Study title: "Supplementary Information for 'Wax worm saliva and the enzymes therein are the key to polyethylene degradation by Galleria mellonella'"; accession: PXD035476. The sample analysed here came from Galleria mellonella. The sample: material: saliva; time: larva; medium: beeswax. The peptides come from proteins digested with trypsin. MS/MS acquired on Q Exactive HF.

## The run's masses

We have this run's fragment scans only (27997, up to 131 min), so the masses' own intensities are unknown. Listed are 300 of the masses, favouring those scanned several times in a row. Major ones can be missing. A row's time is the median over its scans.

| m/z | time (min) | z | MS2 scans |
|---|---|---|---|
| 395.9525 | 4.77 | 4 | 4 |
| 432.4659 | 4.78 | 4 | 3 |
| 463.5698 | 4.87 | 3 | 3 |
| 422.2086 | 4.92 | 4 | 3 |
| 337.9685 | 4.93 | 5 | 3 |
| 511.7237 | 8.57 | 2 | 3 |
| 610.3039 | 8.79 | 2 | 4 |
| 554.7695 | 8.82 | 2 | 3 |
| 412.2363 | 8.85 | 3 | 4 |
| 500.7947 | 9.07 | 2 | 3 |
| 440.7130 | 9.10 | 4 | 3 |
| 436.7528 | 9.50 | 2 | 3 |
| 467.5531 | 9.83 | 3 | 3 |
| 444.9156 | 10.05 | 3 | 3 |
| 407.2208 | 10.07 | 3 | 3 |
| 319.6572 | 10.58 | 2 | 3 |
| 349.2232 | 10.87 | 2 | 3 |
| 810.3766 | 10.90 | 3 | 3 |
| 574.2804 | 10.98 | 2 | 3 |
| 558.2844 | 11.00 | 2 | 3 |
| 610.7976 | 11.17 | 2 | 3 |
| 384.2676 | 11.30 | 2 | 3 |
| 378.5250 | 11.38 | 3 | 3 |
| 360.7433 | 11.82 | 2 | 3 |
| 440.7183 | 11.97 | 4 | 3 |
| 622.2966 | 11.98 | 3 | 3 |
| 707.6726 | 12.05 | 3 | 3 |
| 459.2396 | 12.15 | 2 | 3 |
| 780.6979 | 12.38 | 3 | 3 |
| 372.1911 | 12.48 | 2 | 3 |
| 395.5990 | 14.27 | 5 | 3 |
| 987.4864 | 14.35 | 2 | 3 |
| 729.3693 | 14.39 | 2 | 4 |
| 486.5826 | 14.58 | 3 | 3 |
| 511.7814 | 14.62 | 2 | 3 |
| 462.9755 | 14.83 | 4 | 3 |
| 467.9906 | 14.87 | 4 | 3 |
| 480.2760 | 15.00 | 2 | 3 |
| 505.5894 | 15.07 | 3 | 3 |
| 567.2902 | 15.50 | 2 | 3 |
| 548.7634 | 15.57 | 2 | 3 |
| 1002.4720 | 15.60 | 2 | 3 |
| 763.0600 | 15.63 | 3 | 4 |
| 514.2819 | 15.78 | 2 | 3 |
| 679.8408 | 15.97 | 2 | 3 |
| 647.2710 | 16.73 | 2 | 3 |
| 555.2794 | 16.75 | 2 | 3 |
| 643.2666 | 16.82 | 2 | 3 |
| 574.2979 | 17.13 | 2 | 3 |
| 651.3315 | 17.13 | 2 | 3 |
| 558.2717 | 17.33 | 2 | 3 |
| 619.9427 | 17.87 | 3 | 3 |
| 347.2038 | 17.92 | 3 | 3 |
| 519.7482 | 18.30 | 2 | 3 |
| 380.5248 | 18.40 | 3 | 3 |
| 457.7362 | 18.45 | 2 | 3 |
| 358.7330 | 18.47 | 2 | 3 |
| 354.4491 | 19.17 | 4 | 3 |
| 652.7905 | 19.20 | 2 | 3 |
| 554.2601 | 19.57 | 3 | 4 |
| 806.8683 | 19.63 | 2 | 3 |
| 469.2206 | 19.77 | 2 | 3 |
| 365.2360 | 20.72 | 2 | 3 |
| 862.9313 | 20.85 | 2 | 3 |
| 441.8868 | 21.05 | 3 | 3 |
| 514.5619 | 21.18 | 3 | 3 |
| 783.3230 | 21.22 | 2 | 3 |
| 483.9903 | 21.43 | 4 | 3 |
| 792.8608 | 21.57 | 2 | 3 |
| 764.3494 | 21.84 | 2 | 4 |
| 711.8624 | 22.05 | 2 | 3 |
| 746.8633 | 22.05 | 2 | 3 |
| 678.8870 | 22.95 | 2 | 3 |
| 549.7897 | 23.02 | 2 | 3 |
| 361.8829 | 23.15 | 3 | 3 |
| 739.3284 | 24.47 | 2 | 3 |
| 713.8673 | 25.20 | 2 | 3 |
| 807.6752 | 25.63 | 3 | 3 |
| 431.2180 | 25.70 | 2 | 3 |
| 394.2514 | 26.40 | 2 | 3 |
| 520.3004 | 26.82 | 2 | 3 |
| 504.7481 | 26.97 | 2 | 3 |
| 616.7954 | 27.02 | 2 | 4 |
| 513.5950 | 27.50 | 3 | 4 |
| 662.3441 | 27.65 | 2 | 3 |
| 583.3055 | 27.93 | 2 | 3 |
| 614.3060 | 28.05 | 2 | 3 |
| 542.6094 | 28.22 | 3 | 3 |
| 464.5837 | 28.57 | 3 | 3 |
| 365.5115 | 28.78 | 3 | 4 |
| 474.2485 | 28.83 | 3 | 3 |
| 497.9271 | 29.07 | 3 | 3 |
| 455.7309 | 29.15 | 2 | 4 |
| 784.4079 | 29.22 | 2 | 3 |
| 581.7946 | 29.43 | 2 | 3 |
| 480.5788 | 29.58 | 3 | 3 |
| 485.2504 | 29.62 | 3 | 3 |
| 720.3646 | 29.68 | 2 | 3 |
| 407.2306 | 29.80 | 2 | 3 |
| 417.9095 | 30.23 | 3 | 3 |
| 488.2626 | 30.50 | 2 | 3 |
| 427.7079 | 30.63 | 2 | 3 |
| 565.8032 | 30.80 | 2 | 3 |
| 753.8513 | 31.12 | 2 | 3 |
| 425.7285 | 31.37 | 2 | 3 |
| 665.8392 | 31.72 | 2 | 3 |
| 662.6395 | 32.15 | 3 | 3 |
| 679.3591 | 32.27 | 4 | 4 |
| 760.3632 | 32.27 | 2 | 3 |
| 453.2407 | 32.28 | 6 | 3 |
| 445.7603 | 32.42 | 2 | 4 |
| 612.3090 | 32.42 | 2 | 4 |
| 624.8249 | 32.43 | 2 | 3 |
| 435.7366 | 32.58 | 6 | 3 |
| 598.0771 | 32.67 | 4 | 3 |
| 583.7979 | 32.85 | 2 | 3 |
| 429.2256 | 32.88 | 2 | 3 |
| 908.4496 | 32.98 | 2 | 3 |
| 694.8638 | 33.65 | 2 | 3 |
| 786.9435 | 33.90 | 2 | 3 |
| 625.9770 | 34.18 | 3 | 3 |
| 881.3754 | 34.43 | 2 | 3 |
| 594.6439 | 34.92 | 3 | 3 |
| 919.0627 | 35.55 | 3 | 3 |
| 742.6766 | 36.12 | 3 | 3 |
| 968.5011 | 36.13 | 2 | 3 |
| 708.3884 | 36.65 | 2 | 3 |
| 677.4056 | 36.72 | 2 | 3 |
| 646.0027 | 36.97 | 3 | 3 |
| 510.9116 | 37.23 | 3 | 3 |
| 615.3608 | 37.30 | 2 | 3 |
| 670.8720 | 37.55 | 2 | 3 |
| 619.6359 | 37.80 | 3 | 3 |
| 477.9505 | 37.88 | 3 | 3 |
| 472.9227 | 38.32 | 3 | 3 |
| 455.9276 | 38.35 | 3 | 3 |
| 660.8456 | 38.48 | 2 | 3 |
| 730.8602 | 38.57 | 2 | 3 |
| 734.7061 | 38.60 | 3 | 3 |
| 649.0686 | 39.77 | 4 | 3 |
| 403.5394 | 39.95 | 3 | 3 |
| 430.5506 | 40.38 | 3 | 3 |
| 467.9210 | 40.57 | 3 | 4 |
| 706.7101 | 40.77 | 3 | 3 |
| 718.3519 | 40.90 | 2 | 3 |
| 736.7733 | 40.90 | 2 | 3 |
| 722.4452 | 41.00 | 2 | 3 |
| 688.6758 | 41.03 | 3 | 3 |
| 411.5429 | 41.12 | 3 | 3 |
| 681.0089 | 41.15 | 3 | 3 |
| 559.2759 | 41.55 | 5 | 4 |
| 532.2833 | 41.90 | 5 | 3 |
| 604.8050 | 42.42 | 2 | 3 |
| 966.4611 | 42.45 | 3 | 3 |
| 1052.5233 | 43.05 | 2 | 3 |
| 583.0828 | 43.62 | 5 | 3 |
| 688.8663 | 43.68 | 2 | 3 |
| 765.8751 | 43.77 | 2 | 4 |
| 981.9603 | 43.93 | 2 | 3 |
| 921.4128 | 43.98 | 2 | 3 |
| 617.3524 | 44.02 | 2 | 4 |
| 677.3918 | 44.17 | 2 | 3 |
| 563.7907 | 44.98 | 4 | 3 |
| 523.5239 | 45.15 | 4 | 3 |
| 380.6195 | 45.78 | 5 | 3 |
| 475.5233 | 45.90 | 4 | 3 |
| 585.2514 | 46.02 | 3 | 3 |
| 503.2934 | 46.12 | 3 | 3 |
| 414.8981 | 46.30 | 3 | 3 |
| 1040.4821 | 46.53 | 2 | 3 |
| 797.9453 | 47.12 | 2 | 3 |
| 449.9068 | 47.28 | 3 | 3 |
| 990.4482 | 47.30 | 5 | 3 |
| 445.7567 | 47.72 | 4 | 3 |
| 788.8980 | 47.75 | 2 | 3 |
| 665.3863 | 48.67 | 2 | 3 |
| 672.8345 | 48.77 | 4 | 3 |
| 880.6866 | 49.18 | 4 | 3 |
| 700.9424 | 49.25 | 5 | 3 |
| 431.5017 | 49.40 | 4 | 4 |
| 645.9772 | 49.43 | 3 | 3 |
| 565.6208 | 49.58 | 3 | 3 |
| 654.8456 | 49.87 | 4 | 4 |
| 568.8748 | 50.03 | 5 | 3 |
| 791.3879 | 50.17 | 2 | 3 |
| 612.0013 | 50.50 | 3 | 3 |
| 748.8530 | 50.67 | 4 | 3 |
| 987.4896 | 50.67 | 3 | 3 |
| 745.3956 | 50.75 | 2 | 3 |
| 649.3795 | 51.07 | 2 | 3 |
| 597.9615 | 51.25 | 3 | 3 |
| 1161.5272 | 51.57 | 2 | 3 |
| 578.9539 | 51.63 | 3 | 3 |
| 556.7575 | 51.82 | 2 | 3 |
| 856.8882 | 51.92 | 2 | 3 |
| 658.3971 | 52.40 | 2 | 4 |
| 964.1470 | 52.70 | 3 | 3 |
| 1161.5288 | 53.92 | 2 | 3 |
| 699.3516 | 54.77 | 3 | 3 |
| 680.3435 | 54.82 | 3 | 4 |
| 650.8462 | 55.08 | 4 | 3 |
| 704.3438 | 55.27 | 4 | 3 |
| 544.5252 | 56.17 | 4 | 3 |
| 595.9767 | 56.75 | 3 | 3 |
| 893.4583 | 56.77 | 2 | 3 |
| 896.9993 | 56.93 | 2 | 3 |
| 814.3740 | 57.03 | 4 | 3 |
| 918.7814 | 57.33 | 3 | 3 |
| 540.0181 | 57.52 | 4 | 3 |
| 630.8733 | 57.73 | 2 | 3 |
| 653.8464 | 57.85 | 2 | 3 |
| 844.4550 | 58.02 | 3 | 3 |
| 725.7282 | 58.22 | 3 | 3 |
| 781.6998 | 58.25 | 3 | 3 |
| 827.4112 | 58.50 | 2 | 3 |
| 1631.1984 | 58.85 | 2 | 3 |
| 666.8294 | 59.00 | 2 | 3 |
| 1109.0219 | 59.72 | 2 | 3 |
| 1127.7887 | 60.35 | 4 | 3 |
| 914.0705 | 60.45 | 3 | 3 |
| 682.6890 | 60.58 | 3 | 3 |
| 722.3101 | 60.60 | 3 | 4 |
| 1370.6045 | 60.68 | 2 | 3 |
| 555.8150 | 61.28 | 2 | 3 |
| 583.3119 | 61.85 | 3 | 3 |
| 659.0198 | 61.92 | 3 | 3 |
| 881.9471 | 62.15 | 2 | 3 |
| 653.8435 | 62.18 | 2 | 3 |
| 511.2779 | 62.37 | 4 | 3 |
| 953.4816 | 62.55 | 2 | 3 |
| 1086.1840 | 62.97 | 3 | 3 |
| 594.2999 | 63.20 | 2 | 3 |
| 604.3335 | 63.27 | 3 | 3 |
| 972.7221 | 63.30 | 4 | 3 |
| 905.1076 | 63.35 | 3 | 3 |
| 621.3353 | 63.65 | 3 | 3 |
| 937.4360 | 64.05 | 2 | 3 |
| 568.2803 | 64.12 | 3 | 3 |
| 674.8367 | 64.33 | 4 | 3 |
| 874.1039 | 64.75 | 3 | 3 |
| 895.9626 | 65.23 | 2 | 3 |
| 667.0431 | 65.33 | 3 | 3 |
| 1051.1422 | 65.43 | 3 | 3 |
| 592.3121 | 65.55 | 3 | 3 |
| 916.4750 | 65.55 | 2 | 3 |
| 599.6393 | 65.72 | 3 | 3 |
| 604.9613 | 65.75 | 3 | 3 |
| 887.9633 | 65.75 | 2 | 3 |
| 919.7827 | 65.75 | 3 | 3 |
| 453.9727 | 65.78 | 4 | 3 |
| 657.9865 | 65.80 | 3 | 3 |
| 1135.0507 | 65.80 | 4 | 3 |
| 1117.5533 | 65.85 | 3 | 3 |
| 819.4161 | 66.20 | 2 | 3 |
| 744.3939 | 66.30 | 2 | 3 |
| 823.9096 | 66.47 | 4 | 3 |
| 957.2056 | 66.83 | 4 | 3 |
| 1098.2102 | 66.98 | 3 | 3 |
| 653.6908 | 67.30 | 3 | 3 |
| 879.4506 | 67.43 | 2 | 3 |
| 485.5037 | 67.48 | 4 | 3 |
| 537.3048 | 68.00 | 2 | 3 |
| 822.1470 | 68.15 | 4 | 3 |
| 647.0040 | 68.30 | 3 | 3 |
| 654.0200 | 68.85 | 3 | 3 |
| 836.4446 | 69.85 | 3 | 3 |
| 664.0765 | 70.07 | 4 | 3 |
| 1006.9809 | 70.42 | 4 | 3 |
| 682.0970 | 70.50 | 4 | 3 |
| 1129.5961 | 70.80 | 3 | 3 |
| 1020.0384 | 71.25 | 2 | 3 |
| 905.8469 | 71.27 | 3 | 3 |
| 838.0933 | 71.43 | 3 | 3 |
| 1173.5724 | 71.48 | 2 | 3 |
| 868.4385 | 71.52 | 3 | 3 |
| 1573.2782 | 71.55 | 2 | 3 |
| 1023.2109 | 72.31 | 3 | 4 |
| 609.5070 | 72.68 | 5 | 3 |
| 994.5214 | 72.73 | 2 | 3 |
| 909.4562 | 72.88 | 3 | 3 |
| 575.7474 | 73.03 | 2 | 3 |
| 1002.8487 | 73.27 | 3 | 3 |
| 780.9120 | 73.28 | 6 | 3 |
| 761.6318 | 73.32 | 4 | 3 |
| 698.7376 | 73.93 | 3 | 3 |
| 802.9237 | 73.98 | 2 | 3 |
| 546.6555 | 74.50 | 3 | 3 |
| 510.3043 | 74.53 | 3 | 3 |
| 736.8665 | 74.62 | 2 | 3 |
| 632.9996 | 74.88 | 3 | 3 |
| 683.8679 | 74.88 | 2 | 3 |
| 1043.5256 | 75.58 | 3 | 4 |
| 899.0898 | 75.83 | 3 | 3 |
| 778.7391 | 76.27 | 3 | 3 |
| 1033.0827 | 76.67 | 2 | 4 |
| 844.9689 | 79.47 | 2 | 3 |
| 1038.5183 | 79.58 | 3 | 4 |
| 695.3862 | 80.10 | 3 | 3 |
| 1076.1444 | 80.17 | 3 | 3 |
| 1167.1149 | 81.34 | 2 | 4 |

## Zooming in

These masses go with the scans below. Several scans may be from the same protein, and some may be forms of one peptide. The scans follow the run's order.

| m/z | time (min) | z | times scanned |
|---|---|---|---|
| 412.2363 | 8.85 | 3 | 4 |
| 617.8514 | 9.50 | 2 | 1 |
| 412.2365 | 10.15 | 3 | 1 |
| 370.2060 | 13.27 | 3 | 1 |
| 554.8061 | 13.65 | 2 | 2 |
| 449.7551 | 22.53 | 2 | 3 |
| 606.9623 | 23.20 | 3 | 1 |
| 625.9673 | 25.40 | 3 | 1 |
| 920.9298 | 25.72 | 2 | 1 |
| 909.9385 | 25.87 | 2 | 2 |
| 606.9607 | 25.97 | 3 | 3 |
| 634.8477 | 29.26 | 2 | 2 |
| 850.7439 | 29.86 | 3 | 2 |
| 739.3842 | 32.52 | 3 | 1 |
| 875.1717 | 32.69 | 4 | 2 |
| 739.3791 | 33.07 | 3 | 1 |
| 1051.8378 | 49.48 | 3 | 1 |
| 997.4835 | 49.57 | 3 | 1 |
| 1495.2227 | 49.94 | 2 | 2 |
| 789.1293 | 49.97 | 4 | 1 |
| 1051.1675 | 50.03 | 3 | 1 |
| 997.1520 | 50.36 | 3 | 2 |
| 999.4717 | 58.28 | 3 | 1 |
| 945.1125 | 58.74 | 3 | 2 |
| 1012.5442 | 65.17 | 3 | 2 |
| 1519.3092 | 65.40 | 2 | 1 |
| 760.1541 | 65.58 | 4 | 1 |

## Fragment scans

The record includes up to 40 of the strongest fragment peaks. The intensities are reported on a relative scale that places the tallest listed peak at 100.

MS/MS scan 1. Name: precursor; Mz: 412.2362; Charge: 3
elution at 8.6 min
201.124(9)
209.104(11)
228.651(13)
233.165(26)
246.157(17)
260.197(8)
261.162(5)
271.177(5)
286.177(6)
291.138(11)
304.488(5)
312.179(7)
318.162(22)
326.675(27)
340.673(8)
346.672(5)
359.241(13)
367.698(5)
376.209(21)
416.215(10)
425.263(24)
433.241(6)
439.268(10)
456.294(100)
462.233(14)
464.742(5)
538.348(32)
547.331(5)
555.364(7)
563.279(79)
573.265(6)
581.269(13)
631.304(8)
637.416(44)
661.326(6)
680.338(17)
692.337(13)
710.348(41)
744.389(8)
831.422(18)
Annotation: b2 at 209.104, y4++ at 228.651, y2-NH3 at 271.177, b5++ at 291.138, b6++ at 340.673, y3 at 359.241, y4-NH3 at 439.268, y4 at 456.294, y5 at 555.364, b5 at 581.269, b6 at 680.338
Candidate: HAKEDVVPALR, 0.99
Source protein: Aldo-keto reductase AKR2E4-like (LOC113514035, A0ABM3N0R4)

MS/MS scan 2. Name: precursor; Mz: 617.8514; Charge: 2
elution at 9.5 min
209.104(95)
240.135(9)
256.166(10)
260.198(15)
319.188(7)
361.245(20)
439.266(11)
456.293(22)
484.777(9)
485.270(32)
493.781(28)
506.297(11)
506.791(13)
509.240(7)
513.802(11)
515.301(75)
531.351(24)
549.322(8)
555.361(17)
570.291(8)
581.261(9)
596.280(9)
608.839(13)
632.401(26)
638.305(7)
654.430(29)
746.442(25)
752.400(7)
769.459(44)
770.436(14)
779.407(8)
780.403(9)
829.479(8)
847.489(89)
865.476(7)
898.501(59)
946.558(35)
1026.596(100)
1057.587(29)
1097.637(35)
Same neutral mass as scan 1, in a different charge state. The peaks in common include that scan's b2, y4 and y5.
Annotation: b2 at 209.104, b3-H2O at 319.188, y4-NH3 at 439.266, y4 at 456.293, y9++ at 513.802, y10++ at 549.322, y5 at 555.361, precursor-H2O++ at 608.839, y6 at 654.430, y7 at 769.459, b7 at 779.407, y8 at 898.501, y9 at 1026.596, y10 at 1097.637
Candidate: HAKEDVVPALR, 0.99
Source protein: Aldo-keto reductase AKR2E4-like (LOC113514035, A0ABM3N0R4)

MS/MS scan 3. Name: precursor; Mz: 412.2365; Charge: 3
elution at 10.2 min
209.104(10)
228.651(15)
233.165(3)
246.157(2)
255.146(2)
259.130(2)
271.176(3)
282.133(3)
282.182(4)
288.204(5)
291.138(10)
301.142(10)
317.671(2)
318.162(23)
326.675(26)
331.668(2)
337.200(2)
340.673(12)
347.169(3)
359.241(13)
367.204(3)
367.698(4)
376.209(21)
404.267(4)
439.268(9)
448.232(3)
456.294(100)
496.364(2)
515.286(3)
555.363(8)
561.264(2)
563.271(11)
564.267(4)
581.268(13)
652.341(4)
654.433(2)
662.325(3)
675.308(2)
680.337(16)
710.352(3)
The same neutral mass as scan 2, at another charge. The peaks in common include that scan's b2, y4, y5 and y6.
Annotation: b2 at 209.104, y4++ at 228.651, y2-NH3 at 271.176, b5-H2O++ at 282.133, int. PAL at 282.182, y2 at 288.204, b5++ at 291.138, b6-H2O++ at 331.668, b3 at 337.200, b6++ at 340.673, y3 at 359.241, y4-NH3 at 439.268, b4-H2O at 448.232, y4 at 456.294, y5 at 555.363, b5 at 581.268, a6 at 652.341, y6 at 654.433, b6-H2O at 662.325, b6 at 680.337
Candidate: HAKEDVVPALR, 0.99
Source protein: Aldo-keto reductase AKR2E4-like (LOC113514035, A0ABM3N0R4)

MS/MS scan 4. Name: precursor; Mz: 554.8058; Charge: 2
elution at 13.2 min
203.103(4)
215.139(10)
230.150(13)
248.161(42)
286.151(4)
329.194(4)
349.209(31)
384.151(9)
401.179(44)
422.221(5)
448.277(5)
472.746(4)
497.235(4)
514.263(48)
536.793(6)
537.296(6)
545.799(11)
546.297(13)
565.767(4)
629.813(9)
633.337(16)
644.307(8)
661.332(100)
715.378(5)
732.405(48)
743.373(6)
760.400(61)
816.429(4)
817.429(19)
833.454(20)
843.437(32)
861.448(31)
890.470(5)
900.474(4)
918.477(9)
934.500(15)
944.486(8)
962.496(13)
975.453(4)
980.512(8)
Annotation: int. TT at 203.103, y2-H2O at 230.150, y2 at 248.161, b2 at 286.151, y3 at 349.209, b3-NH3 at 384.151, b3 at 401.179, b7-H2O++ at 422.221, y4 at 448.277, b8-H2O++ at 472.746, b4-NH3 at 497.235, b4 at 514.263, precursor-H2O++ at 545.799, precursor-H2O++ iso1 at 546.297, a5 at 633.337, b5-NH3 at 644.307, b5 at 661.332, a6 at 732.405, b6-NH3 at 743.373, b6 at 760.400, a7 at 833.454, b7-H2O at 843.437, b7 at 861.448, a8 at 934.500, b8-H2O at 944.486, b8 at 962.496
Candidate: REDIFVTTK, 0.99
Source protein: Aldo-keto reductase AKR2E4-like (LOC113514035, A0ABM3N0R4)

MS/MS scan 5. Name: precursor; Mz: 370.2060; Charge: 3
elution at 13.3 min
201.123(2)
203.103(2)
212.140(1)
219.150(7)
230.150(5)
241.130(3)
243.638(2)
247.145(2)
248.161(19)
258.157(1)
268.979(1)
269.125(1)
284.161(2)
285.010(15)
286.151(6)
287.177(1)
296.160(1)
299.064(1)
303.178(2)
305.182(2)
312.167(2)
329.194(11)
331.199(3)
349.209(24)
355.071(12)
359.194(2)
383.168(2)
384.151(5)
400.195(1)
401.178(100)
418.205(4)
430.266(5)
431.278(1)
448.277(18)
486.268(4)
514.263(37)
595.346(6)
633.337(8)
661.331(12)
The same neutral mass as scan 4, in a different charge state and at about the same time. The peaks in common include that scan's b2, b3, b4, b5, y2, y3 and y4.
Annotation: int. VT at 201.123, int. TT at 203.103, int. FV-CO at 219.150, y2-H2O at 230.150, int. FV at 247.145, y2 at 248.161, a2 at 258.157, b2-NH3 at 269.125, b2 at 286.151, y3-H2O at 331.199, y3 at 349.209, b3-H2O at 383.168, b3-NH3 at 384.151, b3 at 401.178, y4-H2O at 430.266, y4 at 448.277, a4 at 486.268, b4 at 514.263, y5 at 595.346, a5 at 633.337, b5 at 661.331
Candidate: REDIFVTTK, 0.99
Source protein: Aldo-keto reductase AKR2E4-like (LOC113514035, A0ABM3N0R4)

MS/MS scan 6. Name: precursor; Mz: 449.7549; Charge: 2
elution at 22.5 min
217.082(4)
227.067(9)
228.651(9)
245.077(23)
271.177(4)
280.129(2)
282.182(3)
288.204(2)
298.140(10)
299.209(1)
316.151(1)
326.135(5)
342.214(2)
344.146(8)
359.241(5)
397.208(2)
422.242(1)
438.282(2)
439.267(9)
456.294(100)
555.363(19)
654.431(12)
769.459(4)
Compared with scan 1, the neutral mass is about 336.19 Da lighter. The peaks in common include that scan's y3, y4, y4++ and y5. Shifted by that mass: scan 1's b5 to 245.077 (b2 here), b6 to 344.146 (b3 here).
Annotation: a2 at 217.082, b2-H2O at 227.067, y4++ at 228.651, b2 at 245.077, y2-NH3 at 271.177, int. PAL at 282.182, y2 at 288.204, a3 at 316.151, b3-H2O at 326.135, y3-NH3 at 342.214, b3 at 344.146, y3 at 359.241, y4-H2O at 438.282, y4-NH3 at 439.267, y4 at 456.294, y5 at 555.363, y6 at 654.431, y7 at 769.459
Candidate: EDVVPALR, 0.99
Source protein: Aldo-keto reductase AKR2E4-like (LOC113514035, A0ABM3N0R4)

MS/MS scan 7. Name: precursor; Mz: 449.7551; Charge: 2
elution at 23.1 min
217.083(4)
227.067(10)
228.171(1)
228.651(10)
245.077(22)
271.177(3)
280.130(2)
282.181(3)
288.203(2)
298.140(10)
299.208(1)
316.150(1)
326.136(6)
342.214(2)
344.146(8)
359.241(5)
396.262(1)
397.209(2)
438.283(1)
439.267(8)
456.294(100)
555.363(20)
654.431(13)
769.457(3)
The same precursor as scan 6. Shared peaks include that scan's b3, y2, y3, y4, y4++, y5, y6 and y7.
Annotation: a2 at 217.083, b2-H2O at 227.067, y4++ at 228.651, b2 at 245.077, y2-NH3 at 271.177, int. PAL at 282.181, y2 at 288.203, a3 at 316.150, b3-H2O at 326.136, y3-NH3 at 342.214, b3 at 344.146, y3 at 359.241, y4-H2O at 438.283, y4-NH3 at 439.267, y4 at 456.294, y5 at 555.363, y6 at 654.431, y7 at 769.457
Candidate: EDVVPALR, 0.99
Source protein: Aldo-keto reductase AKR2E4-like (LOC113514035, A0ABM3N0R4)

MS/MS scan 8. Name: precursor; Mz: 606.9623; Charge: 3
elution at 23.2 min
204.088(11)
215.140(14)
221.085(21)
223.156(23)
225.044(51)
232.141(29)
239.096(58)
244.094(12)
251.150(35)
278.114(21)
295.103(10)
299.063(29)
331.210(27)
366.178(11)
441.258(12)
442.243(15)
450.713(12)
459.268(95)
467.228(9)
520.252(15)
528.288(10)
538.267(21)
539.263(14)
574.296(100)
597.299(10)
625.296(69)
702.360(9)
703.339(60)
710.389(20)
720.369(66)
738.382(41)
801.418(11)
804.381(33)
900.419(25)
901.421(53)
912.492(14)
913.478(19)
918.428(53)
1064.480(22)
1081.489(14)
Annotation: a2 at 223.156, y2 at 232.141, int. DQ at 244.094, b2 at 251.150, int. YN at 278.114, y3 at 331.210, b3 at 366.178, y4-H2O at 441.258, y4-NH3 at 442.243, y8-H2O++ at 450.713, y4 at 459.268, b4 at 467.228, b5-H2O at 520.252, b5 at 538.267, y5 at 574.296, a6 at 597.299, b6 at 625.296, y6 at 703.339, a7 at 710.389, b7-H2O at 720.369, b7 at 738.382, y7 at 804.381, y8-H2O at 900.419, y8 at 918.428, y9-NH3 at 1064.480, y9 at 1081.489
Candidate: HIDTASIYNTEDQVGR, 0.99
Source protein: Aldo-keto reductase AKR2E4-like (LOC113514035, A0ABM3N0R4)

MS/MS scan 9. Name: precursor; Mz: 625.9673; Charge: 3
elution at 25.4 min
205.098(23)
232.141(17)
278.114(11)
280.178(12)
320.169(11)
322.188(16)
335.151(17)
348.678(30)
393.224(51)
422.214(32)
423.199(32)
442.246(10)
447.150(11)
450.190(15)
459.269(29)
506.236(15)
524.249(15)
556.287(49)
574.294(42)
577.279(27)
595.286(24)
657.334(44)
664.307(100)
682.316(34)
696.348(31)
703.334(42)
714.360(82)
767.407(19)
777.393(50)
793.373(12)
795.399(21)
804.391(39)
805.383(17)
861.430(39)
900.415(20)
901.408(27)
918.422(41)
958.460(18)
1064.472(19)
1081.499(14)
Annotation: y2 at 232.141, int. YN at 278.114, a2 at 280.178, b3 at 423.199, y4-NH3 at 442.246, y4 at 459.269, b4-H2O at 506.236, b4 at 524.249, y5-H2O at 556.287, y5 at 574.294, b5-H2O at 577.279, b5 at 595.286, b6-H2O at 664.307, b6 at 682.316, y6 at 703.334, a7 at 767.407, b7-H2O at 777.393, b7 at 795.399, y7 at 804.391, y8-H2O at 900.415, y8-NH3 at 901.408, y8 at 918.422, b8 at 958.460, y9-NH3 at 1064.472, y9 at 1081.499
Candidate: (cam)-HIDTASIYNTEDQVGR, 0.40; H(cam)IDTASIYNTEDQVGR, 0.20; HID(cam)TASIYNTEDQVGR, 0.15; none of these, 0.25
Source protein: Aldo-keto reductase AKR2E4-like (LOC113514035, A0ABM3N0R4), if the peptide is right

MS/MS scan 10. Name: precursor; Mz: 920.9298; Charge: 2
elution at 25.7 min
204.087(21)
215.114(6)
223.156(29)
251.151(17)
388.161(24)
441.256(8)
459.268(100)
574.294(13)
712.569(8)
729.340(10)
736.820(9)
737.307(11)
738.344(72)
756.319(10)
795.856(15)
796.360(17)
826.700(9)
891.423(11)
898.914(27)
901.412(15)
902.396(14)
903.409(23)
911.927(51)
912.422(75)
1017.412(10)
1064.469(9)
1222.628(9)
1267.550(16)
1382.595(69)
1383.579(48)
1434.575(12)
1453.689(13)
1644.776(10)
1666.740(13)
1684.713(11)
Annotation: y2-NH3 at 215.114, a2 at 223.156, b2 at 251.151, b3 at 388.161, y4-H2O at 441.256, y4 at 459.268, y5 at 574.294, y14++ at 795.856, b14-H2O++ at 796.360, y8-NH3 at 901.412, precursor-H2O++ at 911.927, precursor-NH3++ at 912.422, y9-NH3 at 1064.469, b11 at 1267.550, b12 at 1382.595, y13 at 1453.689, b15 at 1666.740
Candidate: HIDTASIYNTEDQVGR, carrying a sodium ion in place of a proton (+21.982 Da) at an undetermined site, 0.40; none of these, 0.60
Source protein: Aldo-keto reductase AKR2E4-like (LOC113514035, A0ABM3N0R4), if the peptide is right

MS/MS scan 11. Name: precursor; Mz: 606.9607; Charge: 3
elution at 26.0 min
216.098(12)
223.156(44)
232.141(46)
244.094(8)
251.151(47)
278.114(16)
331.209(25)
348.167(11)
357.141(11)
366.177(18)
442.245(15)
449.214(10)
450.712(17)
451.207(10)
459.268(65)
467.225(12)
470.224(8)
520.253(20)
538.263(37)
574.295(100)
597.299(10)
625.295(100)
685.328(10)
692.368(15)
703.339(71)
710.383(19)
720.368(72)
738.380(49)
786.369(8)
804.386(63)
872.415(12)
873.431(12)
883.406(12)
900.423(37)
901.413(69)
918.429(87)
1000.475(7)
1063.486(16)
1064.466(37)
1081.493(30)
Same precursor as scan 8, but 3 min later. Shared peaks include scan 8's y2, y3, y4, y5, y6, y7, y8 and y9.
Annotation: int. NT at 216.098, a2 at 223.156, y2 at 232.141, int. DQ at 244.094, b2 at 251.151, int. YN at 278.114, y3 at 331.209, b3-H2O at 348.167, b3 at 366.177, y4-NH3 at 442.245, b4-H2O at 449.214, y8-H2O++ at 450.712, y8-NH3++ at 451.207, y4 at 459.268, b4 at 467.225, b5-H2O at 520.253, b5 at 538.263, y5 at 574.295, a6 at 597.299, b6 at 625.295, y6-H2O at 685.328, y6 at 703.339, a7 at 710.383, b7-H2O at 720.368, b7 at 738.380, y7-H2O at 786.369, y7 at 804.386, y8-H2O at 900.423, y8 at 918.429, y9-H2O at 1063.486, y9-NH3 at 1064.466, y9 at 1081.493
Candidate: HIDTASIYNTEDQVGR, 0.99
Source protein: Aldo-keto reductase AKR2E4-like (LOC113514035, A0ABM3N0R4)

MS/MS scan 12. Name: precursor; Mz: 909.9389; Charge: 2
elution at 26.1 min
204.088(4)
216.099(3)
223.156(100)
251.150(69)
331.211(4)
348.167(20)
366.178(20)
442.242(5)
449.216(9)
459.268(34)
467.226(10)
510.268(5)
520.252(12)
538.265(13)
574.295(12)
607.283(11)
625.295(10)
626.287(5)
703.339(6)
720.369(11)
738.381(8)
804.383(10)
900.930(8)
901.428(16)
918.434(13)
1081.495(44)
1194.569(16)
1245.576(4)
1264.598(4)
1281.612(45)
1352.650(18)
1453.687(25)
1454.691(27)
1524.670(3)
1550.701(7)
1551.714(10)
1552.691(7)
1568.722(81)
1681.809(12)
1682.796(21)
Same neutral mass as scan 8, in a different charge state, but 3 min later. Recurring here: scan 8's b7, y3, y4, y5, y6, y7, y8 and y9.
Annotation: int. NT at 216.099, a2 at 223.156, b2 at 251.150, y3 at 331.211, b3-H2O at 348.167, b3 at 366.178, y4-NH3 at 442.242, b4-H2O at 449.216, y4 at 459.268, b4 at 467.226, a5 at 510.268, b5-H2O at 520.252, b5 at 538.265, y5 at 574.295, b6-H2O at 607.283, b6 at 625.295, y6 at 703.339, b7-H2O at 720.369, b7 at 738.381, y7 at 804.383, precursor-H2O++ at 900.930, precursor-H2O++ iso1 at 901.428, y8 at 918.434, y9 at 1081.495, y10 at 1194.569, b11 at 1245.576, y11 at 1281.612, y12 at 1352.650, y13 at 1453.687, y13 iso1 at 1454.691, y14-H2O at 1550.701, y14-H2O iso1 at 1551.714, y14 at 1568.722, y15 at 1681.809
Candidate: HIDTASIYNTEDQVGR, 0.99
Source protein: Aldo-keto reductase AKR2E4-like (LOC113514035, A0ABM3N0R4)

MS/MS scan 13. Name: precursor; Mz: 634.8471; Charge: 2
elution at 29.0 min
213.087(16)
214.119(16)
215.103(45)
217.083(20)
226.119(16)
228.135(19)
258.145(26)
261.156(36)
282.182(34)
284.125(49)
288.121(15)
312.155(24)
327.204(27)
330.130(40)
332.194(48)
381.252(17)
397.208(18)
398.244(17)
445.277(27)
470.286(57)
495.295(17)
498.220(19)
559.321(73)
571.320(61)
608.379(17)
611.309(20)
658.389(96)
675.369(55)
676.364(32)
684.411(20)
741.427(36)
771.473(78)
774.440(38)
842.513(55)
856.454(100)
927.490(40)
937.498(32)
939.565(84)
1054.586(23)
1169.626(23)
Annotation: int. DP at 213.087, int. VN at 214.119, b2 at 215.103, int. NI at 228.135, y2 at 261.156, int. PAL at 282.182, int. DPA at 284.125, int. LVN at 327.204, b3 at 330.130, y3 at 332.194, int. PALV at 381.252, int. DPAL at 397.208, int. ALVN at 398.244, y4 at 445.277, y9++ at 470.286, int. PALVN at 495.295, b5 at 498.220, y5 at 559.321, int. PALVNI at 608.379, b6 at 611.309, y6 at 658.389, y7 at 771.473, y8 at 842.513, b9 at 937.498, y9 at 939.565, y10 at 1054.586, y11 at 1169.626
Candidate: VDDPALVNIANK, 0.99
Source protein: Aldo-keto reductase AKR2E4-like (LOC113514035, A0ABM3N0R4)

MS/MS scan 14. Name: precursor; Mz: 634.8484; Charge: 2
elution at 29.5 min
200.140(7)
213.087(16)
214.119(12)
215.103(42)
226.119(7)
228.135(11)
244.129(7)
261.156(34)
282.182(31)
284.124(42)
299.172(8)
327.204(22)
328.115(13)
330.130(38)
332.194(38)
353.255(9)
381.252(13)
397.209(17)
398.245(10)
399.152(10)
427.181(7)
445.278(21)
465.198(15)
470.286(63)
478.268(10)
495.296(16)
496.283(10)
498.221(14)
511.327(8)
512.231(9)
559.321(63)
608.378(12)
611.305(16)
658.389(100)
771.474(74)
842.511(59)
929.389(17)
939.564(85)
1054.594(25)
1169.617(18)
The same precursor as scan 13. Shared peaks include that scan's y5, y6, y7, y8, y9, y9++, y10 and y11.
Annotation: int. NI-CO at 200.140, int. DP at 213.087, int. VN at 214.119, b2 at 215.103, int. NI at 228.135, y2-NH3 at 244.129, y2 at 261.156, int. PAL at 282.182, int. DPA at 284.124, int. NIA at 299.172, int. LVN at 327.204, int. DDP at 328.115, b3 at 330.130, y3 at 332.194, int. PALV at 381.252, int. DPAL at 397.209, int. DDPA at 399.152, b4 at 427.181, y4 at 445.278, y9++ at 470.286, int. PALVN at 495.296, b5 at 498.221, y5 at 559.321, int. PALVNI at 608.378, b6 at 611.305, y6 at 658.389, y7 at 771.474, y8 at 842.511, y9 at 939.564, y10 at 1054.594, y11 at 1169.617
Candidate: VDDPALVNIANK, 0.99
Source protein: Aldo-keto reductase AKR2E4-like (LOC113514035, A0ABM3N0R4)

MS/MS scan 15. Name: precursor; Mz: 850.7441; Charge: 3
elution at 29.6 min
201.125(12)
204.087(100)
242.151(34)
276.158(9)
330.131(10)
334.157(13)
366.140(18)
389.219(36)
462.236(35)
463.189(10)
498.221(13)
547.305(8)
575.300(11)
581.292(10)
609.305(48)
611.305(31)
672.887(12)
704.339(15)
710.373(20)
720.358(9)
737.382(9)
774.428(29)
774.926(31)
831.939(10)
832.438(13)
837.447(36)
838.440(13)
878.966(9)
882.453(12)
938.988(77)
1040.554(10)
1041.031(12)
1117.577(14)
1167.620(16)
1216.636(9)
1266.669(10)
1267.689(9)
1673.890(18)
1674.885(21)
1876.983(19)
Annotation: ox HexNAc at 204.087, b3 at 330.131, ox HexHexNAc at 366.140, b5 at 498.221, b6 at 611.305, y12++ at 672.887, b7 at 710.373, Y0++ at 837.447, Y1++ at 938.988, Y0 at 1673.890, Y0 iso1 at 1674.885, Y1 at 1876.983
Candidate: VDDPALVNIANKYNK with an N-glycan of about 876 Da, composition not settled, 0.90
Source protein: Aldo-keto reductase AKR2E4-like (LOC113514035, A0ABM3N0R4)

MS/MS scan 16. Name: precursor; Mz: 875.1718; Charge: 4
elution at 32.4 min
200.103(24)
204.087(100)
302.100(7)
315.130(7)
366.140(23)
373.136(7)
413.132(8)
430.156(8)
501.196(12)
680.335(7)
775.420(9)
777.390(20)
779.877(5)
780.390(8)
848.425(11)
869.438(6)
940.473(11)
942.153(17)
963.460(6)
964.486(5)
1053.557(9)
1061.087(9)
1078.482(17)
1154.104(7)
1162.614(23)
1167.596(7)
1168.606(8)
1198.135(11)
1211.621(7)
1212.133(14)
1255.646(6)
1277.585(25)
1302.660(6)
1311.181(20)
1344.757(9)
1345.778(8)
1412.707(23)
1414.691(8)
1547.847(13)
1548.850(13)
Annotation: b2 at 200.103, ox HexNAc at 204.087, int. DDA at 302.100, b3 at 315.130, ox HexHexNAc at 366.140, b4-NH3 at 413.132, b4 at 430.156, b5 at 501.196, int. PPRVDD at 680.335, b15++ at 779.877, Y1+++ at 942.153, y19++ at 1061.087, y21++ at 1154.104, y22++ at 1211.621, y22++ iso1 at 1212.133, b12 at 1277.585, Y0++ at 1311.181, y12 at 1344.757, Y1++ at 1412.707
Candidate: AQDDAPPPRVDDPALVNIANKYNK, glycosylated (about 876 Da of glycan, composition uncertain), 0.90
Source protein: Aldo-keto reductase AKR2E4-like (LOC113514035, A0ABM3N0R4)

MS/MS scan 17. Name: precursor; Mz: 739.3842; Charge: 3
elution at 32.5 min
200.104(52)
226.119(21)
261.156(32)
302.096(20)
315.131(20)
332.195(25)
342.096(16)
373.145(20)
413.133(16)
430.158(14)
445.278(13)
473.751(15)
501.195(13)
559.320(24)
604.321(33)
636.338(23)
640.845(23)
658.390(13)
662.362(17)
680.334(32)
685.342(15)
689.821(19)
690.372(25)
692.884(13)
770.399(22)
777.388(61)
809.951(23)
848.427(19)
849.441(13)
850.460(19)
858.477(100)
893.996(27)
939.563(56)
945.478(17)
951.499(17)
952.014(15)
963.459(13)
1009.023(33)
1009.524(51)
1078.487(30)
Compared with scan 14, the neutral mass is about 947.45 Da heavier. Shared peaks include scan 14's y2, y3, y4, y5, y6 and y9.
Annotation: b2 at 200.104, y2 at 261.156, b3 at 315.131, y3 at 332.195, b4-NH3 at 413.133, b4 at 430.158, y4 at 445.278, b5 at 501.195, y5 at 559.320, y6 at 658.390, int. PPPRVD at 662.362, int. PPRVDD at 680.334, y15++ at 809.951, y16++ at 858.477, y17++ at 893.996, y9 at 939.563, y19++ at 1009.023, y19++ iso1 at 1009.524
Candidate: AQDDAPPPRVDDPALVNIANK, 0.99
Source protein: Aldo-keto reductase AKR2E4-like (LOC113514035, A0ABM3N0R4)

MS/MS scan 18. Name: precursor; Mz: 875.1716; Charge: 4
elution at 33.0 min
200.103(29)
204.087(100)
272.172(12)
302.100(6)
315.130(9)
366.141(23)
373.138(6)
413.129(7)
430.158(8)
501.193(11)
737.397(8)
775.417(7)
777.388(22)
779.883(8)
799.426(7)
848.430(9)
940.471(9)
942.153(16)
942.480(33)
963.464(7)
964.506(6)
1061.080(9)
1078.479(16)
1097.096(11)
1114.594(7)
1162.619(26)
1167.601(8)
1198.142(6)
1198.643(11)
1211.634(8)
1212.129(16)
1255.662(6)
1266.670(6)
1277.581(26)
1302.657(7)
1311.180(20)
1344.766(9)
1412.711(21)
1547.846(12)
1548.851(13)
Annotation: b2 at 200.103, ox HexNAc at 204.087, int. DDA at 302.100, b3 at 315.130, ox HexHexNAc at 366.141, b4-NH3 at 413.129, b4 at 430.158, b5 at 501.193, y6 at 737.397, b15++ at 779.883, Y1+++ at 942.153, Y1+++ iso1 at 942.480, y19++ at 1061.080, y22++ at 1211.634, y22++ iso1 at 1212.129, b12 at 1277.581, Y0++ at 1311.180, y12 at 1344.766, Y1++ at 1412.711
Candidate: AQDDAPPPRVDDPALVNIANKYNK with an N-glycan of about 876 Da, composition not settled, 0.90
Source protein: Aldo-keto reductase AKR2E4-like (LOC113514035, A0ABM3N0R4)

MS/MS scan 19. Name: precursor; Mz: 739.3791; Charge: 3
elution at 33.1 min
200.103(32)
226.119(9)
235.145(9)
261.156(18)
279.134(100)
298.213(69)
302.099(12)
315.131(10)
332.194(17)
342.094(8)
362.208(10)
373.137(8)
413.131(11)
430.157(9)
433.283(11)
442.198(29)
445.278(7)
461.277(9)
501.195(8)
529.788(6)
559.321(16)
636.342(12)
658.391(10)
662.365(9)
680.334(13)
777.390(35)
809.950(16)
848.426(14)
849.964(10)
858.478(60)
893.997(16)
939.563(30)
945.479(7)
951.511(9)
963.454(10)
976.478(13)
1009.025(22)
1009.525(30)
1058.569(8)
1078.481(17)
The same precursor as scan 17. Shared peaks include that scan's y4, y5, y6, y9, y15++, y16++, y17++ and y19++.
Annotation: b2 at 200.103, y2 at 261.156, int. DDA at 302.099, b3 at 315.131, y3 at 332.194, b4-NH3 at 413.131, b4 at 430.157, y4 at 445.278, b5 at 501.195, y5 at 559.321, y6 at 658.391, int. PPPRVD at 662.365, int. PPRVDD at 680.334, y15++ at 809.950, y16-NH3++ at 849.964, y16++ at 858.478, y17++ at 893.997, y9 at 939.563, y18++ at 951.511, y19++ at 1009.025, y19++ iso1 at 1009.525
Candidate: AQDDAPPPRVDDPALVNIANK, 0.90
Source protein: Aldo-keto reductase AKR2E4-like (LOC113514035, A0ABM3N0R4)

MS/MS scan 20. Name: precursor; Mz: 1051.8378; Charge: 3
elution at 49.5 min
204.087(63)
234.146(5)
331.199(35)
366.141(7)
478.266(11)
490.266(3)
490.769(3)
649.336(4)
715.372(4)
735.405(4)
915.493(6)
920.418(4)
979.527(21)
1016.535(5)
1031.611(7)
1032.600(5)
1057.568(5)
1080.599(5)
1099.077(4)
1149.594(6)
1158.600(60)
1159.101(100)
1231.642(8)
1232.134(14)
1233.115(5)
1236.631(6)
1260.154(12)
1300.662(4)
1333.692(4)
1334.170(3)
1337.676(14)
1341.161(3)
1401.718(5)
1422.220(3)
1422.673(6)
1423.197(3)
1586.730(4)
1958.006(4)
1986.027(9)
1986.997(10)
Annotation: ox HexNAc at 204.087, y2 at 234.146, y3 at 331.199, ox HexHexNAc at 366.141, y4 at 478.266, y9++ at 490.266, y9++ iso1 at 490.769, int. PFGSLF at 649.336, y7 at 735.405, y9 at 979.527, Y1++ at 1158.600, Y1++ iso1 at 1159.101, b11 at 1231.642, y12 at 1300.662, Y3++ at 1341.161, y13 at 1401.718
Candidate: RQN(HexNAc2Hex3Fuc1)ITVTGYTPFGSLFPSK via the M+2 peak, 0.90
Source protein: Aldo-keto reductase AKR2E4-like (LOC113514035, A0ABM3N0R4)

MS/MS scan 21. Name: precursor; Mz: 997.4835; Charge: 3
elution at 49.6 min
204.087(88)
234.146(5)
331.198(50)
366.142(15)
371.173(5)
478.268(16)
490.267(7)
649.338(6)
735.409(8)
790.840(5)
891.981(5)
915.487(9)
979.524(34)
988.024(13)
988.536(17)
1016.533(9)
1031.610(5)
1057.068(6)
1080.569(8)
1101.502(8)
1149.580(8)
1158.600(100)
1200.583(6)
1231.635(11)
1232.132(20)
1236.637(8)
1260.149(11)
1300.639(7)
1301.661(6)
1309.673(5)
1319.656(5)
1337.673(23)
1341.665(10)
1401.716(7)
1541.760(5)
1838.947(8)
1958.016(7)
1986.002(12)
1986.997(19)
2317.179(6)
Annotation: ox HexNAc at 204.087, y2 at 234.146, y3 at 331.198, ox HexHexNAc at 366.142, y4 at 478.268, y9++ at 490.267, int. PFGSLF at 649.338, y7 at 735.409, y9 at 979.524, b9-NH3 at 1016.533, Y0++ at 1057.068, y10 at 1080.569, Y1++ at 1158.600, b11 at 1231.635, Y2++ at 1260.149, y12 at 1300.639, y13 at 1401.716
Candidate: RQN(HexNAc2Hex2Fuc1)ITVTGYTPFGSLFPSK via the M+1 peak, 0.90
Source protein: Aldo-keto reductase AKR2E4-like (LOC113514035, A0ABM3N0R4)

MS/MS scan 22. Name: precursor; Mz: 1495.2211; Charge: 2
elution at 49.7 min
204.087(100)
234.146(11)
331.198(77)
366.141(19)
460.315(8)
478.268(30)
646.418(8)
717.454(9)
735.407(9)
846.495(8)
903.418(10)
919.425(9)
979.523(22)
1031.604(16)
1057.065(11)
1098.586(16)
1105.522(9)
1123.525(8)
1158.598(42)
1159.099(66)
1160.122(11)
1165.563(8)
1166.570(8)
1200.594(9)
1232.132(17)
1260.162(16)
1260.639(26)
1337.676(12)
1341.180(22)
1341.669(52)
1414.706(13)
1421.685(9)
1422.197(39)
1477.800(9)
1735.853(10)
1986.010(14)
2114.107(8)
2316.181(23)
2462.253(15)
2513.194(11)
Annotation: ox HexNAc at 204.087, y2 at 234.146, y3 at 331.198, ox HexHexNAc at 366.141, y4 at 478.268, y7 at 735.407, y9 at 979.523, Y0++ at 1057.065, Y1++ at 1158.598, Y1++ iso1 at 1159.099, Y3++ at 1341.180, Y4++ at 1422.197, Y1 at 2316.181, Y1+Fuc at 2462.253
Candidate: RQN(HexNAc2Hex2Fuc1)ITVTGYTPFGSLFPSK, 0.90
Source protein: Aldo-keto reductase AKR2E4-like (LOC113514035, A0ABM3N0R4)

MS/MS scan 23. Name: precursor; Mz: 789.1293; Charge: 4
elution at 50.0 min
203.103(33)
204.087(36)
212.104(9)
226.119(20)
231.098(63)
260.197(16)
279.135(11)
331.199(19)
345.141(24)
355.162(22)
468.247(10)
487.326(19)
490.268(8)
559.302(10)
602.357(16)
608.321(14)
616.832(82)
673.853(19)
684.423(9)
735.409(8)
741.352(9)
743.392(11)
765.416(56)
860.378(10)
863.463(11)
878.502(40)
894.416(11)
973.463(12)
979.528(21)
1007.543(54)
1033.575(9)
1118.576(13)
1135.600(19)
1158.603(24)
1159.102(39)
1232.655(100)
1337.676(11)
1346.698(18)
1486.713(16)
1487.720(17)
Annotation: none
Candidate: not identified

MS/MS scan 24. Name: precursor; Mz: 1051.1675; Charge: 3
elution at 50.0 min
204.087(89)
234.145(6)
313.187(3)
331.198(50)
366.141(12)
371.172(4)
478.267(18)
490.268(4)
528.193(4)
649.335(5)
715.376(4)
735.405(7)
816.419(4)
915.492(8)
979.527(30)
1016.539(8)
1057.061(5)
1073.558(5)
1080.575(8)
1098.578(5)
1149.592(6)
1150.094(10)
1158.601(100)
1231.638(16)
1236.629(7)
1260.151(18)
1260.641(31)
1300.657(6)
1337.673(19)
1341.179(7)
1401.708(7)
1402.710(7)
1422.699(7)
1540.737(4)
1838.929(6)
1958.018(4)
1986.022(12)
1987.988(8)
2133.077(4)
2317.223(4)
Annotation: ox HexNAc at 204.087, y2 at 234.145, y3-H2O at 313.187, y3 at 331.198, ox HexHexNAc at 366.141, y4 at 478.267, y9++ at 490.268, ox Hex2HexNAc at 528.193, int. PFGSLF at 649.335, y7 at 735.405, y9 at 979.527, Y0++ at 1057.061, y10 at 1080.575, Y1++ at 1158.601, b11 at 1231.638, Y2++ at 1260.151, y12 at 1300.657, y13 at 1401.708, y13 iso1 at 1402.710
Candidate: RQN(HexNAc2Hex3Fuc1)ITVTGYTPFGSLFPSK, 0.90
Source protein: Aldo-keto reductase AKR2E4-like (LOC113514035, A0ABM3N0R4)

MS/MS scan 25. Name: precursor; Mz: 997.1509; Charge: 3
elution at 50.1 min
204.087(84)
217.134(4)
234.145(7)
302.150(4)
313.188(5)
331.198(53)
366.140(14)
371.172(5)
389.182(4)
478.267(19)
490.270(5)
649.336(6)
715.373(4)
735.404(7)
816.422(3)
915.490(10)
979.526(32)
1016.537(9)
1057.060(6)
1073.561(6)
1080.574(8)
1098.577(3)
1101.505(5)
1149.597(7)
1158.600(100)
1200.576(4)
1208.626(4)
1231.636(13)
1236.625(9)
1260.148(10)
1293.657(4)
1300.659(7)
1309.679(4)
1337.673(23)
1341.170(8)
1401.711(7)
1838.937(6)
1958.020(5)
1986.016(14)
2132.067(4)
Annotation: ox HexNAc at 204.087, y2 at 234.145, int. PFG at 302.150, y3-H2O at 313.188, y3 at 331.198, ox HexHexNAc at 366.140, int. PFGS at 389.182, y4 at 478.267, y9++ at 490.270, int. PFGSLF at 649.336, y7 at 735.404, y9 at 979.526, Y0++ at 1057.060, y10 at 1080.574, Y1++ at 1158.600, b11 at 1231.636, Y2++ at 1260.148, y12 at 1300.659, Y3++ at 1341.170, y13 at 1401.711
Candidate: RQN(HexNAc2Hex2Fuc1)ITVTGYTPFGSLFPSK, 0.90
Source protein: Aldo-keto reductase AKR2E4-like (LOC113514035, A0ABM3N0R4)

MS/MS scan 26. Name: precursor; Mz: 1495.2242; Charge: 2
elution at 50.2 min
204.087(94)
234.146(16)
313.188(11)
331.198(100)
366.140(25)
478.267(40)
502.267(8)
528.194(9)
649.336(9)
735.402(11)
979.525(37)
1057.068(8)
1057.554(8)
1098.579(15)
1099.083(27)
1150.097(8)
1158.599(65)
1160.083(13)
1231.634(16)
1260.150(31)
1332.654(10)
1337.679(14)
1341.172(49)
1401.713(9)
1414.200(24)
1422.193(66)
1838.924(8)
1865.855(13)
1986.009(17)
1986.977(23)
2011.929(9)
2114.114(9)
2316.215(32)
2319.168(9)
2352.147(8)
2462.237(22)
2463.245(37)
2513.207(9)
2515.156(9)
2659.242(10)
Annotation: ox HexNAc at 204.087, y2 at 234.146, y3-H2O at 313.188, y3 at 331.198, ox HexHexNAc at 366.140, y4 at 478.267, int. PFGSL at 502.267, ox Hex2HexNAc at 528.194, int. PFGSLF at 649.336, y7 at 735.402, y9 at 979.525, Y0++ at 1057.068, Y1++ at 1158.599, b11 at 1231.634, Y2++ at 1260.150, Y3++ at 1341.172, y13 at 1401.713, Y4++ at 1422.193, Y1 at 2316.215, Y1+Fuc at 2462.237, Y1+Fuc iso1 at 2463.245
Candidate: RQN(HexNAc2Hex2Fuc1)ITVTGYTPFGSLFPSK, 0.90
Source protein: Aldo-keto reductase AKR2E4-like (LOC113514035, A0ABM3N0R4)

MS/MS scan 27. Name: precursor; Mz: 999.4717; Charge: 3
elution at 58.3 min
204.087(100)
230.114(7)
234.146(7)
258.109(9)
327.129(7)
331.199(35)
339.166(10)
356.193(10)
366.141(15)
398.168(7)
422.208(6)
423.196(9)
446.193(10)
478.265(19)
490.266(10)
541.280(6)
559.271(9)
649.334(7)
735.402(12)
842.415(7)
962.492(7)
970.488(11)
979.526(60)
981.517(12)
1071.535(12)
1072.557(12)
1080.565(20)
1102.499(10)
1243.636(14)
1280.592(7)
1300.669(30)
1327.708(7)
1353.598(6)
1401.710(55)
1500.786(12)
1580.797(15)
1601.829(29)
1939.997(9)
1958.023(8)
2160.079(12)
Annotation: ox HexNAc at 204.087, y2 at 234.146, y3 at 331.199, b3-NH3 at 339.166, b3 at 356.193, ox HexHexNAc at 366.141, y4 at 478.265, y9++ at 490.266, int. PFGSLF at 649.334, y7 at 735.402, Y3+++ at 842.415, y9-NH3 at 962.492, y9 at 979.526, y10 at 1080.565, y11 at 1243.636, y12 at 1300.669, y13 at 1401.710, y14 at 1500.786, y15 at 1601.829, Y1 at 2160.079
Candidate: QNITVTGYTPFGSLFPSK carrying about 1038 Da of N-glycan of unsettled composition, taking the precursor as the M+1 isotope peak, 0.90
Source protein: Aldo-keto reductase AKR2E4-like (LOC113514035, A0ABM3N0R4)

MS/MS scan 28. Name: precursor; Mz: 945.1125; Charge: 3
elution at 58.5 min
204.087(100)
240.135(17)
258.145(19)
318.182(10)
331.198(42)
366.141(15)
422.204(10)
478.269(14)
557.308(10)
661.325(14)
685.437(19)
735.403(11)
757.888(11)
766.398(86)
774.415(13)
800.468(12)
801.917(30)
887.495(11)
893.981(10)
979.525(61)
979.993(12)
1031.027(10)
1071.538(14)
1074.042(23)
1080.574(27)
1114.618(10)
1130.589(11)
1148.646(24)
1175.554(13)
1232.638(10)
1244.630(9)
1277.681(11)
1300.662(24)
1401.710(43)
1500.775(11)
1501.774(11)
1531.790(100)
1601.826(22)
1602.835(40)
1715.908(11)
Annotation: none
Candidate: no confident match

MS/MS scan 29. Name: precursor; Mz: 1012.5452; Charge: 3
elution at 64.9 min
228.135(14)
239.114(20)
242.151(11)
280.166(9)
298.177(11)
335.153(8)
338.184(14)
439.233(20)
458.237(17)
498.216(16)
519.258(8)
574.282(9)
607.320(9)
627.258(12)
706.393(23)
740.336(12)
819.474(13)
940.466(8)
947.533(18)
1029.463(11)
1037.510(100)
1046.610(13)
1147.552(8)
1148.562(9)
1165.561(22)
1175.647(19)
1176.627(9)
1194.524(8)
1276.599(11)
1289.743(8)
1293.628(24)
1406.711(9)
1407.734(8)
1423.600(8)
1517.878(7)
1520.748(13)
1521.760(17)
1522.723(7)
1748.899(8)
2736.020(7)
Annotation: int. QV at 228.135, b2 at 239.114, int. LQ at 242.151, int. VTP-H2O at 280.166, int. VTP at 298.177, y2 at 335.153, b3 at 338.184, b4 at 439.233, y3 at 498.216, y8++ at 519.258, y9-H2O++ at 574.282, b6 at 607.320, y4 at 627.258, b7 at 706.393, y5 at 740.336, b8 at 819.474, y7 at 940.466, b9 at 947.533, y8 at 1037.510, b10 at 1046.610, y9-H2O at 1147.552, y9-NH3 at 1148.562, y9 at 1165.561, b11 at 1175.647, y10-NH3 at 1276.599, y10 at 1293.628, y11 at 1406.711, y12 at 1520.748, y12 iso1 at 1521.760
Candidate: THVTPAVLQVEINLNLQQPSLLEYC(cam)R, 0.99
Source protein: Aldo-keto reductase AKR2E4-like (LOC113514035, A0ABM3N0R4)

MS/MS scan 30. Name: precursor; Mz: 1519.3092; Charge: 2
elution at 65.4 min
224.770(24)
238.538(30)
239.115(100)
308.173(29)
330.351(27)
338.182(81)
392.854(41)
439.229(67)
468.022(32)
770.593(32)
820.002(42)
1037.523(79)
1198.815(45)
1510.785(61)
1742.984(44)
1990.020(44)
Annotation: b2 at 239.115, b3 at 338.182, b4 at 439.229, y8 at 1037.523, b16 at 1742.984, y16 at 1990.020
Candidate: THVTPAVLQVEINLNLQQPSLLEYC(cam)R via the M+2 peak, 0.60; none of these, 0.40
Source protein: Aldo-keto reductase AKR2E4-like (LOC113514035, A0ABM3N0R4), if the peptide is right

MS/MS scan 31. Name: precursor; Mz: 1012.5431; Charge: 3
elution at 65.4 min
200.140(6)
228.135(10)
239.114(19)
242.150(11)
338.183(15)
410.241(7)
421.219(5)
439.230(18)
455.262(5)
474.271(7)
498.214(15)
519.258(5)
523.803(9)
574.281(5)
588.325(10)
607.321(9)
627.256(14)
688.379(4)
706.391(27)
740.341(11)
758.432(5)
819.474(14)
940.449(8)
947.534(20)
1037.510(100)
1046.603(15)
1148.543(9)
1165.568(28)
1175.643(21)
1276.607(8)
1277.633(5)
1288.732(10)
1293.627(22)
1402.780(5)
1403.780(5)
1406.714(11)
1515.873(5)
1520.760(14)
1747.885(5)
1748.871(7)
Same precursor as scan 29. The peaks in common include scan 29's y5, y7, y8, y8++, y9, y10, y11 and y12.
Annotation: int. QV-CO at 200.140, int. QV at 228.135, b2 at 239.114, int. LQ at 242.150, b3 at 338.183, b8++ at 410.241, b4-H2O at 421.219, b4 at 439.230, int. INLN at 455.262, b9++ at 474.271, y3 at 498.214, y8++ at 519.258, b10++ at 523.803, y9-H2O++ at 574.281, b11++ at 588.325, b6 at 607.321, y4 at 627.256, b7-H2O at 688.379, b7 at 706.391, y5 at 740.341, b14++ at 758.432, b8 at 819.474, y7 at 940.449, b9 at 947.534, y8 at 1037.510, b10 at 1046.603, y9-NH3 at 1148.543, y9 at 1165.568, b11 at 1175.643, y10-NH3 at 1276.607, b12 at 1288.732, y10 at 1293.627, b13 at 1402.780, b13 iso1 at 1403.780, y11 at 1406.714, y12 at 1520.760, y14 at 1747.885
Candidate: THVTPAVLQVEINLNLQQPSLLEYC(cam)R, 0.99
Source protein: Aldo-keto reductase AKR2E4-like (LOC113514035, A0ABM3N0R4)

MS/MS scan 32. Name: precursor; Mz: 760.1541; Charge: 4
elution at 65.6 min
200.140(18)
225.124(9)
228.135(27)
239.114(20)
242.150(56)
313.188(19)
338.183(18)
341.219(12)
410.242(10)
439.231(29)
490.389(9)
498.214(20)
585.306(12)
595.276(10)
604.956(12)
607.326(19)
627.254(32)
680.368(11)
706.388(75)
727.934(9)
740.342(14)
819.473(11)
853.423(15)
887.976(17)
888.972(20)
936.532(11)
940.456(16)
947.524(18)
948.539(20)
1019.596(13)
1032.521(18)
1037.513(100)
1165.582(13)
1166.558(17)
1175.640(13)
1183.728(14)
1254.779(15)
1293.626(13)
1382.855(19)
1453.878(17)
Annotation: int. QV-CO at 200.140, int. QV at 228.135, b2 at 239.114, int. LQ at 242.150, b3 at 338.183, int. VLQ at 341.219, b8++ at 410.242, b4 at 439.231, y3 at 498.214, b6 at 607.326, y4 at 627.254, b7 at 706.388, y5 at 740.342, b8 at 819.473, y6 at 853.423, y7 at 940.456, b9 at 947.524, y8 at 1037.513, y9 at 1165.582, b11 at 1175.640, y10 at 1293.626
Candidate: THVTPAVLQVEIN(deam)LNLQQPSLLEYC(cam)R via the M+1 peak, 0.45; THVTPAVLQVEINLN(deam)LQQPSLLEYC(cam)R via the M+1 peak, 0.35; none of these, 0.20
Source protein: Aldo-keto reductase AKR2E4-like (LOC113514035, A0ABM3N0R4)

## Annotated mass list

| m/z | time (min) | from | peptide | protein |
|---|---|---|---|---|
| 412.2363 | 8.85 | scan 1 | HAKEDVVPALR | Aldo-keto reductase AKR2E4-like (A0ABM3N0R4) |
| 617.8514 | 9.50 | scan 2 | HAKEDVVPALR | Aldo-keto reductase AKR2E4-like (A0ABM3N0R4) |
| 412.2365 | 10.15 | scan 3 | HAKEDVVPALR | Aldo-keto reductase AKR2E4-like (A0ABM3N0R4) |
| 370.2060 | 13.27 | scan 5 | REDIFVTTK | Aldo-keto reductase AKR2E4-like (A0ABM3N0R4) |
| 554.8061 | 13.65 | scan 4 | REDIFVTTK | Aldo-keto reductase AKR2E4-like (A0ABM3N0R4) |
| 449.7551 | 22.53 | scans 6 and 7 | EDVVPALR | Aldo-keto reductase AKR2E4-like (A0ABM3N0R4) |
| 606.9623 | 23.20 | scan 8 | HIDTASIYNTEDQVGR | Aldo-keto reductase AKR2E4-like (A0ABM3N0R4) |
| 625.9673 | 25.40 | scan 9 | (cam)-HIDTASIYNTEDQVGR (only a guess) | Aldo-keto reductase AKR2E4-like (A0ABM3N0R4), if the peptide is right |
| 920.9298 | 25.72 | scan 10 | HIDTASIYNTEDQVGR with a sodium ion in place of a proton (+21.982 Da) (unlocalised) (only a guess) | Aldo-keto reductase AKR2E4-like (A0ABM3N0R4), if the peptide is right |
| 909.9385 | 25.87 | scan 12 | HIDTASIYNTEDQVGR | Aldo-keto reductase AKR2E4-like (A0ABM3N0R4) |
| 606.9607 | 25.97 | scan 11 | HIDTASIYNTEDQVGR | Aldo-keto reductase AKR2E4-like (A0ABM3N0R4) |
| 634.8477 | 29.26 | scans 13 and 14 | VDDPALVNIANK | Aldo-keto reductase AKR2E4-like (A0ABM3N0R4) |
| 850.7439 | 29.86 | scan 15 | VDDPALVNIANKYNK, glycosylated (about 876 Da of glycan, composition uncertain) | Aldo-keto reductase AKR2E4-like (A0ABM3N0R4) |
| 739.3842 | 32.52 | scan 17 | AQDDAPPPRVDDPALVNIANK | Aldo-keto reductase AKR2E4-like (A0ABM3N0R4) |
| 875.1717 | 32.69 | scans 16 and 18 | AQDDAPPPRVDDPALVNIANKYNK carrying about 876 Da of N-glycan of unsettled composition | Aldo-keto reductase AKR2E4-like (A0ABM3N0R4) |
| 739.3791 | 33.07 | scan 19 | AQDDAPPPRVDDPALVNIANK | Aldo-keto reductase AKR2E4-like (A0ABM3N0R4) |
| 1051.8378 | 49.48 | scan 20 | RQN(HexNAc2Hex3Fuc1)ITVTGYTPFGSLFPSK via the M+2 peak | Aldo-keto reductase AKR2E4-like (A0ABM3N0R4) |
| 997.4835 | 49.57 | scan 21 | RQN(HexNAc2Hex2Fuc1)ITVTGYTPFGSLFPSK via the M+1 peak | Aldo-keto reductase AKR2E4-like (A0ABM3N0R4) |
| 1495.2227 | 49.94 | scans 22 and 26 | RQN(HexNAc2Hex2Fuc1)ITVTGYTPFGSLFPSK | Aldo-keto reductase AKR2E4-like (A0ABM3N0R4) |
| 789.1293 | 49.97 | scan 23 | not assigned | - |
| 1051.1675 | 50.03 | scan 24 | RQN(HexNAc2Hex3Fuc1)ITVTGYTPFGSLFPSK | Aldo-keto reductase AKR2E4-like (A0ABM3N0R4) |
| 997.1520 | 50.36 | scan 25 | RQN(HexNAc2Hex2Fuc1)ITVTGYTPFGSLFPSK | Aldo-keto reductase AKR2E4-like (A0ABM3N0R4) |
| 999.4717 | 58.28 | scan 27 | QNITVTGYTPFGSLFPSK plus an N-glycan near 1038 Da; its composition is open, taking the precursor as the M+1 isotope peak | Aldo-keto reductase AKR2E4-like (A0ABM3N0R4) |
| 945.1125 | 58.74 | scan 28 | not assigned | - |
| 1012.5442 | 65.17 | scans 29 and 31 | THVTPAVLQVEINLNLQQPSLLEYC(cam)R | Aldo-keto reductase AKR2E4-like (A0ABM3N0R4) |
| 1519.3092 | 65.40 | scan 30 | THVTPAVLQVEINLNLQQPSLLEYC(cam)R via the M+2 peak (uncertain) | Aldo-keto reductase AKR2E4-like (A0ABM3N0R4), if the peptide is right |
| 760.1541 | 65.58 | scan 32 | THVTPAVLQVEIN(deam)LNLQQPSLLEYC(cam)R via the M+1 peak (uncertain) | Aldo-keto reductase AKR2E4-like (A0ABM3N0R4) |

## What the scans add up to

- Scans 1, 2, 3, 4, 5, 6, 7, 8, 11, 12, 13, 14, 15, 16, 17, 18, 19, 20, 21, 22, 24, 25, 26, 27, 29, 31 and 32: 11 peptides of Aldo-keto reductase AKR2E4-like (LOC113514035, A0ABM3N0R4). These scans cover residues 75-90, 103-111, 117-127 and 196-264 of its 338 residues. Scans 9, 10 and 30 may belong here too.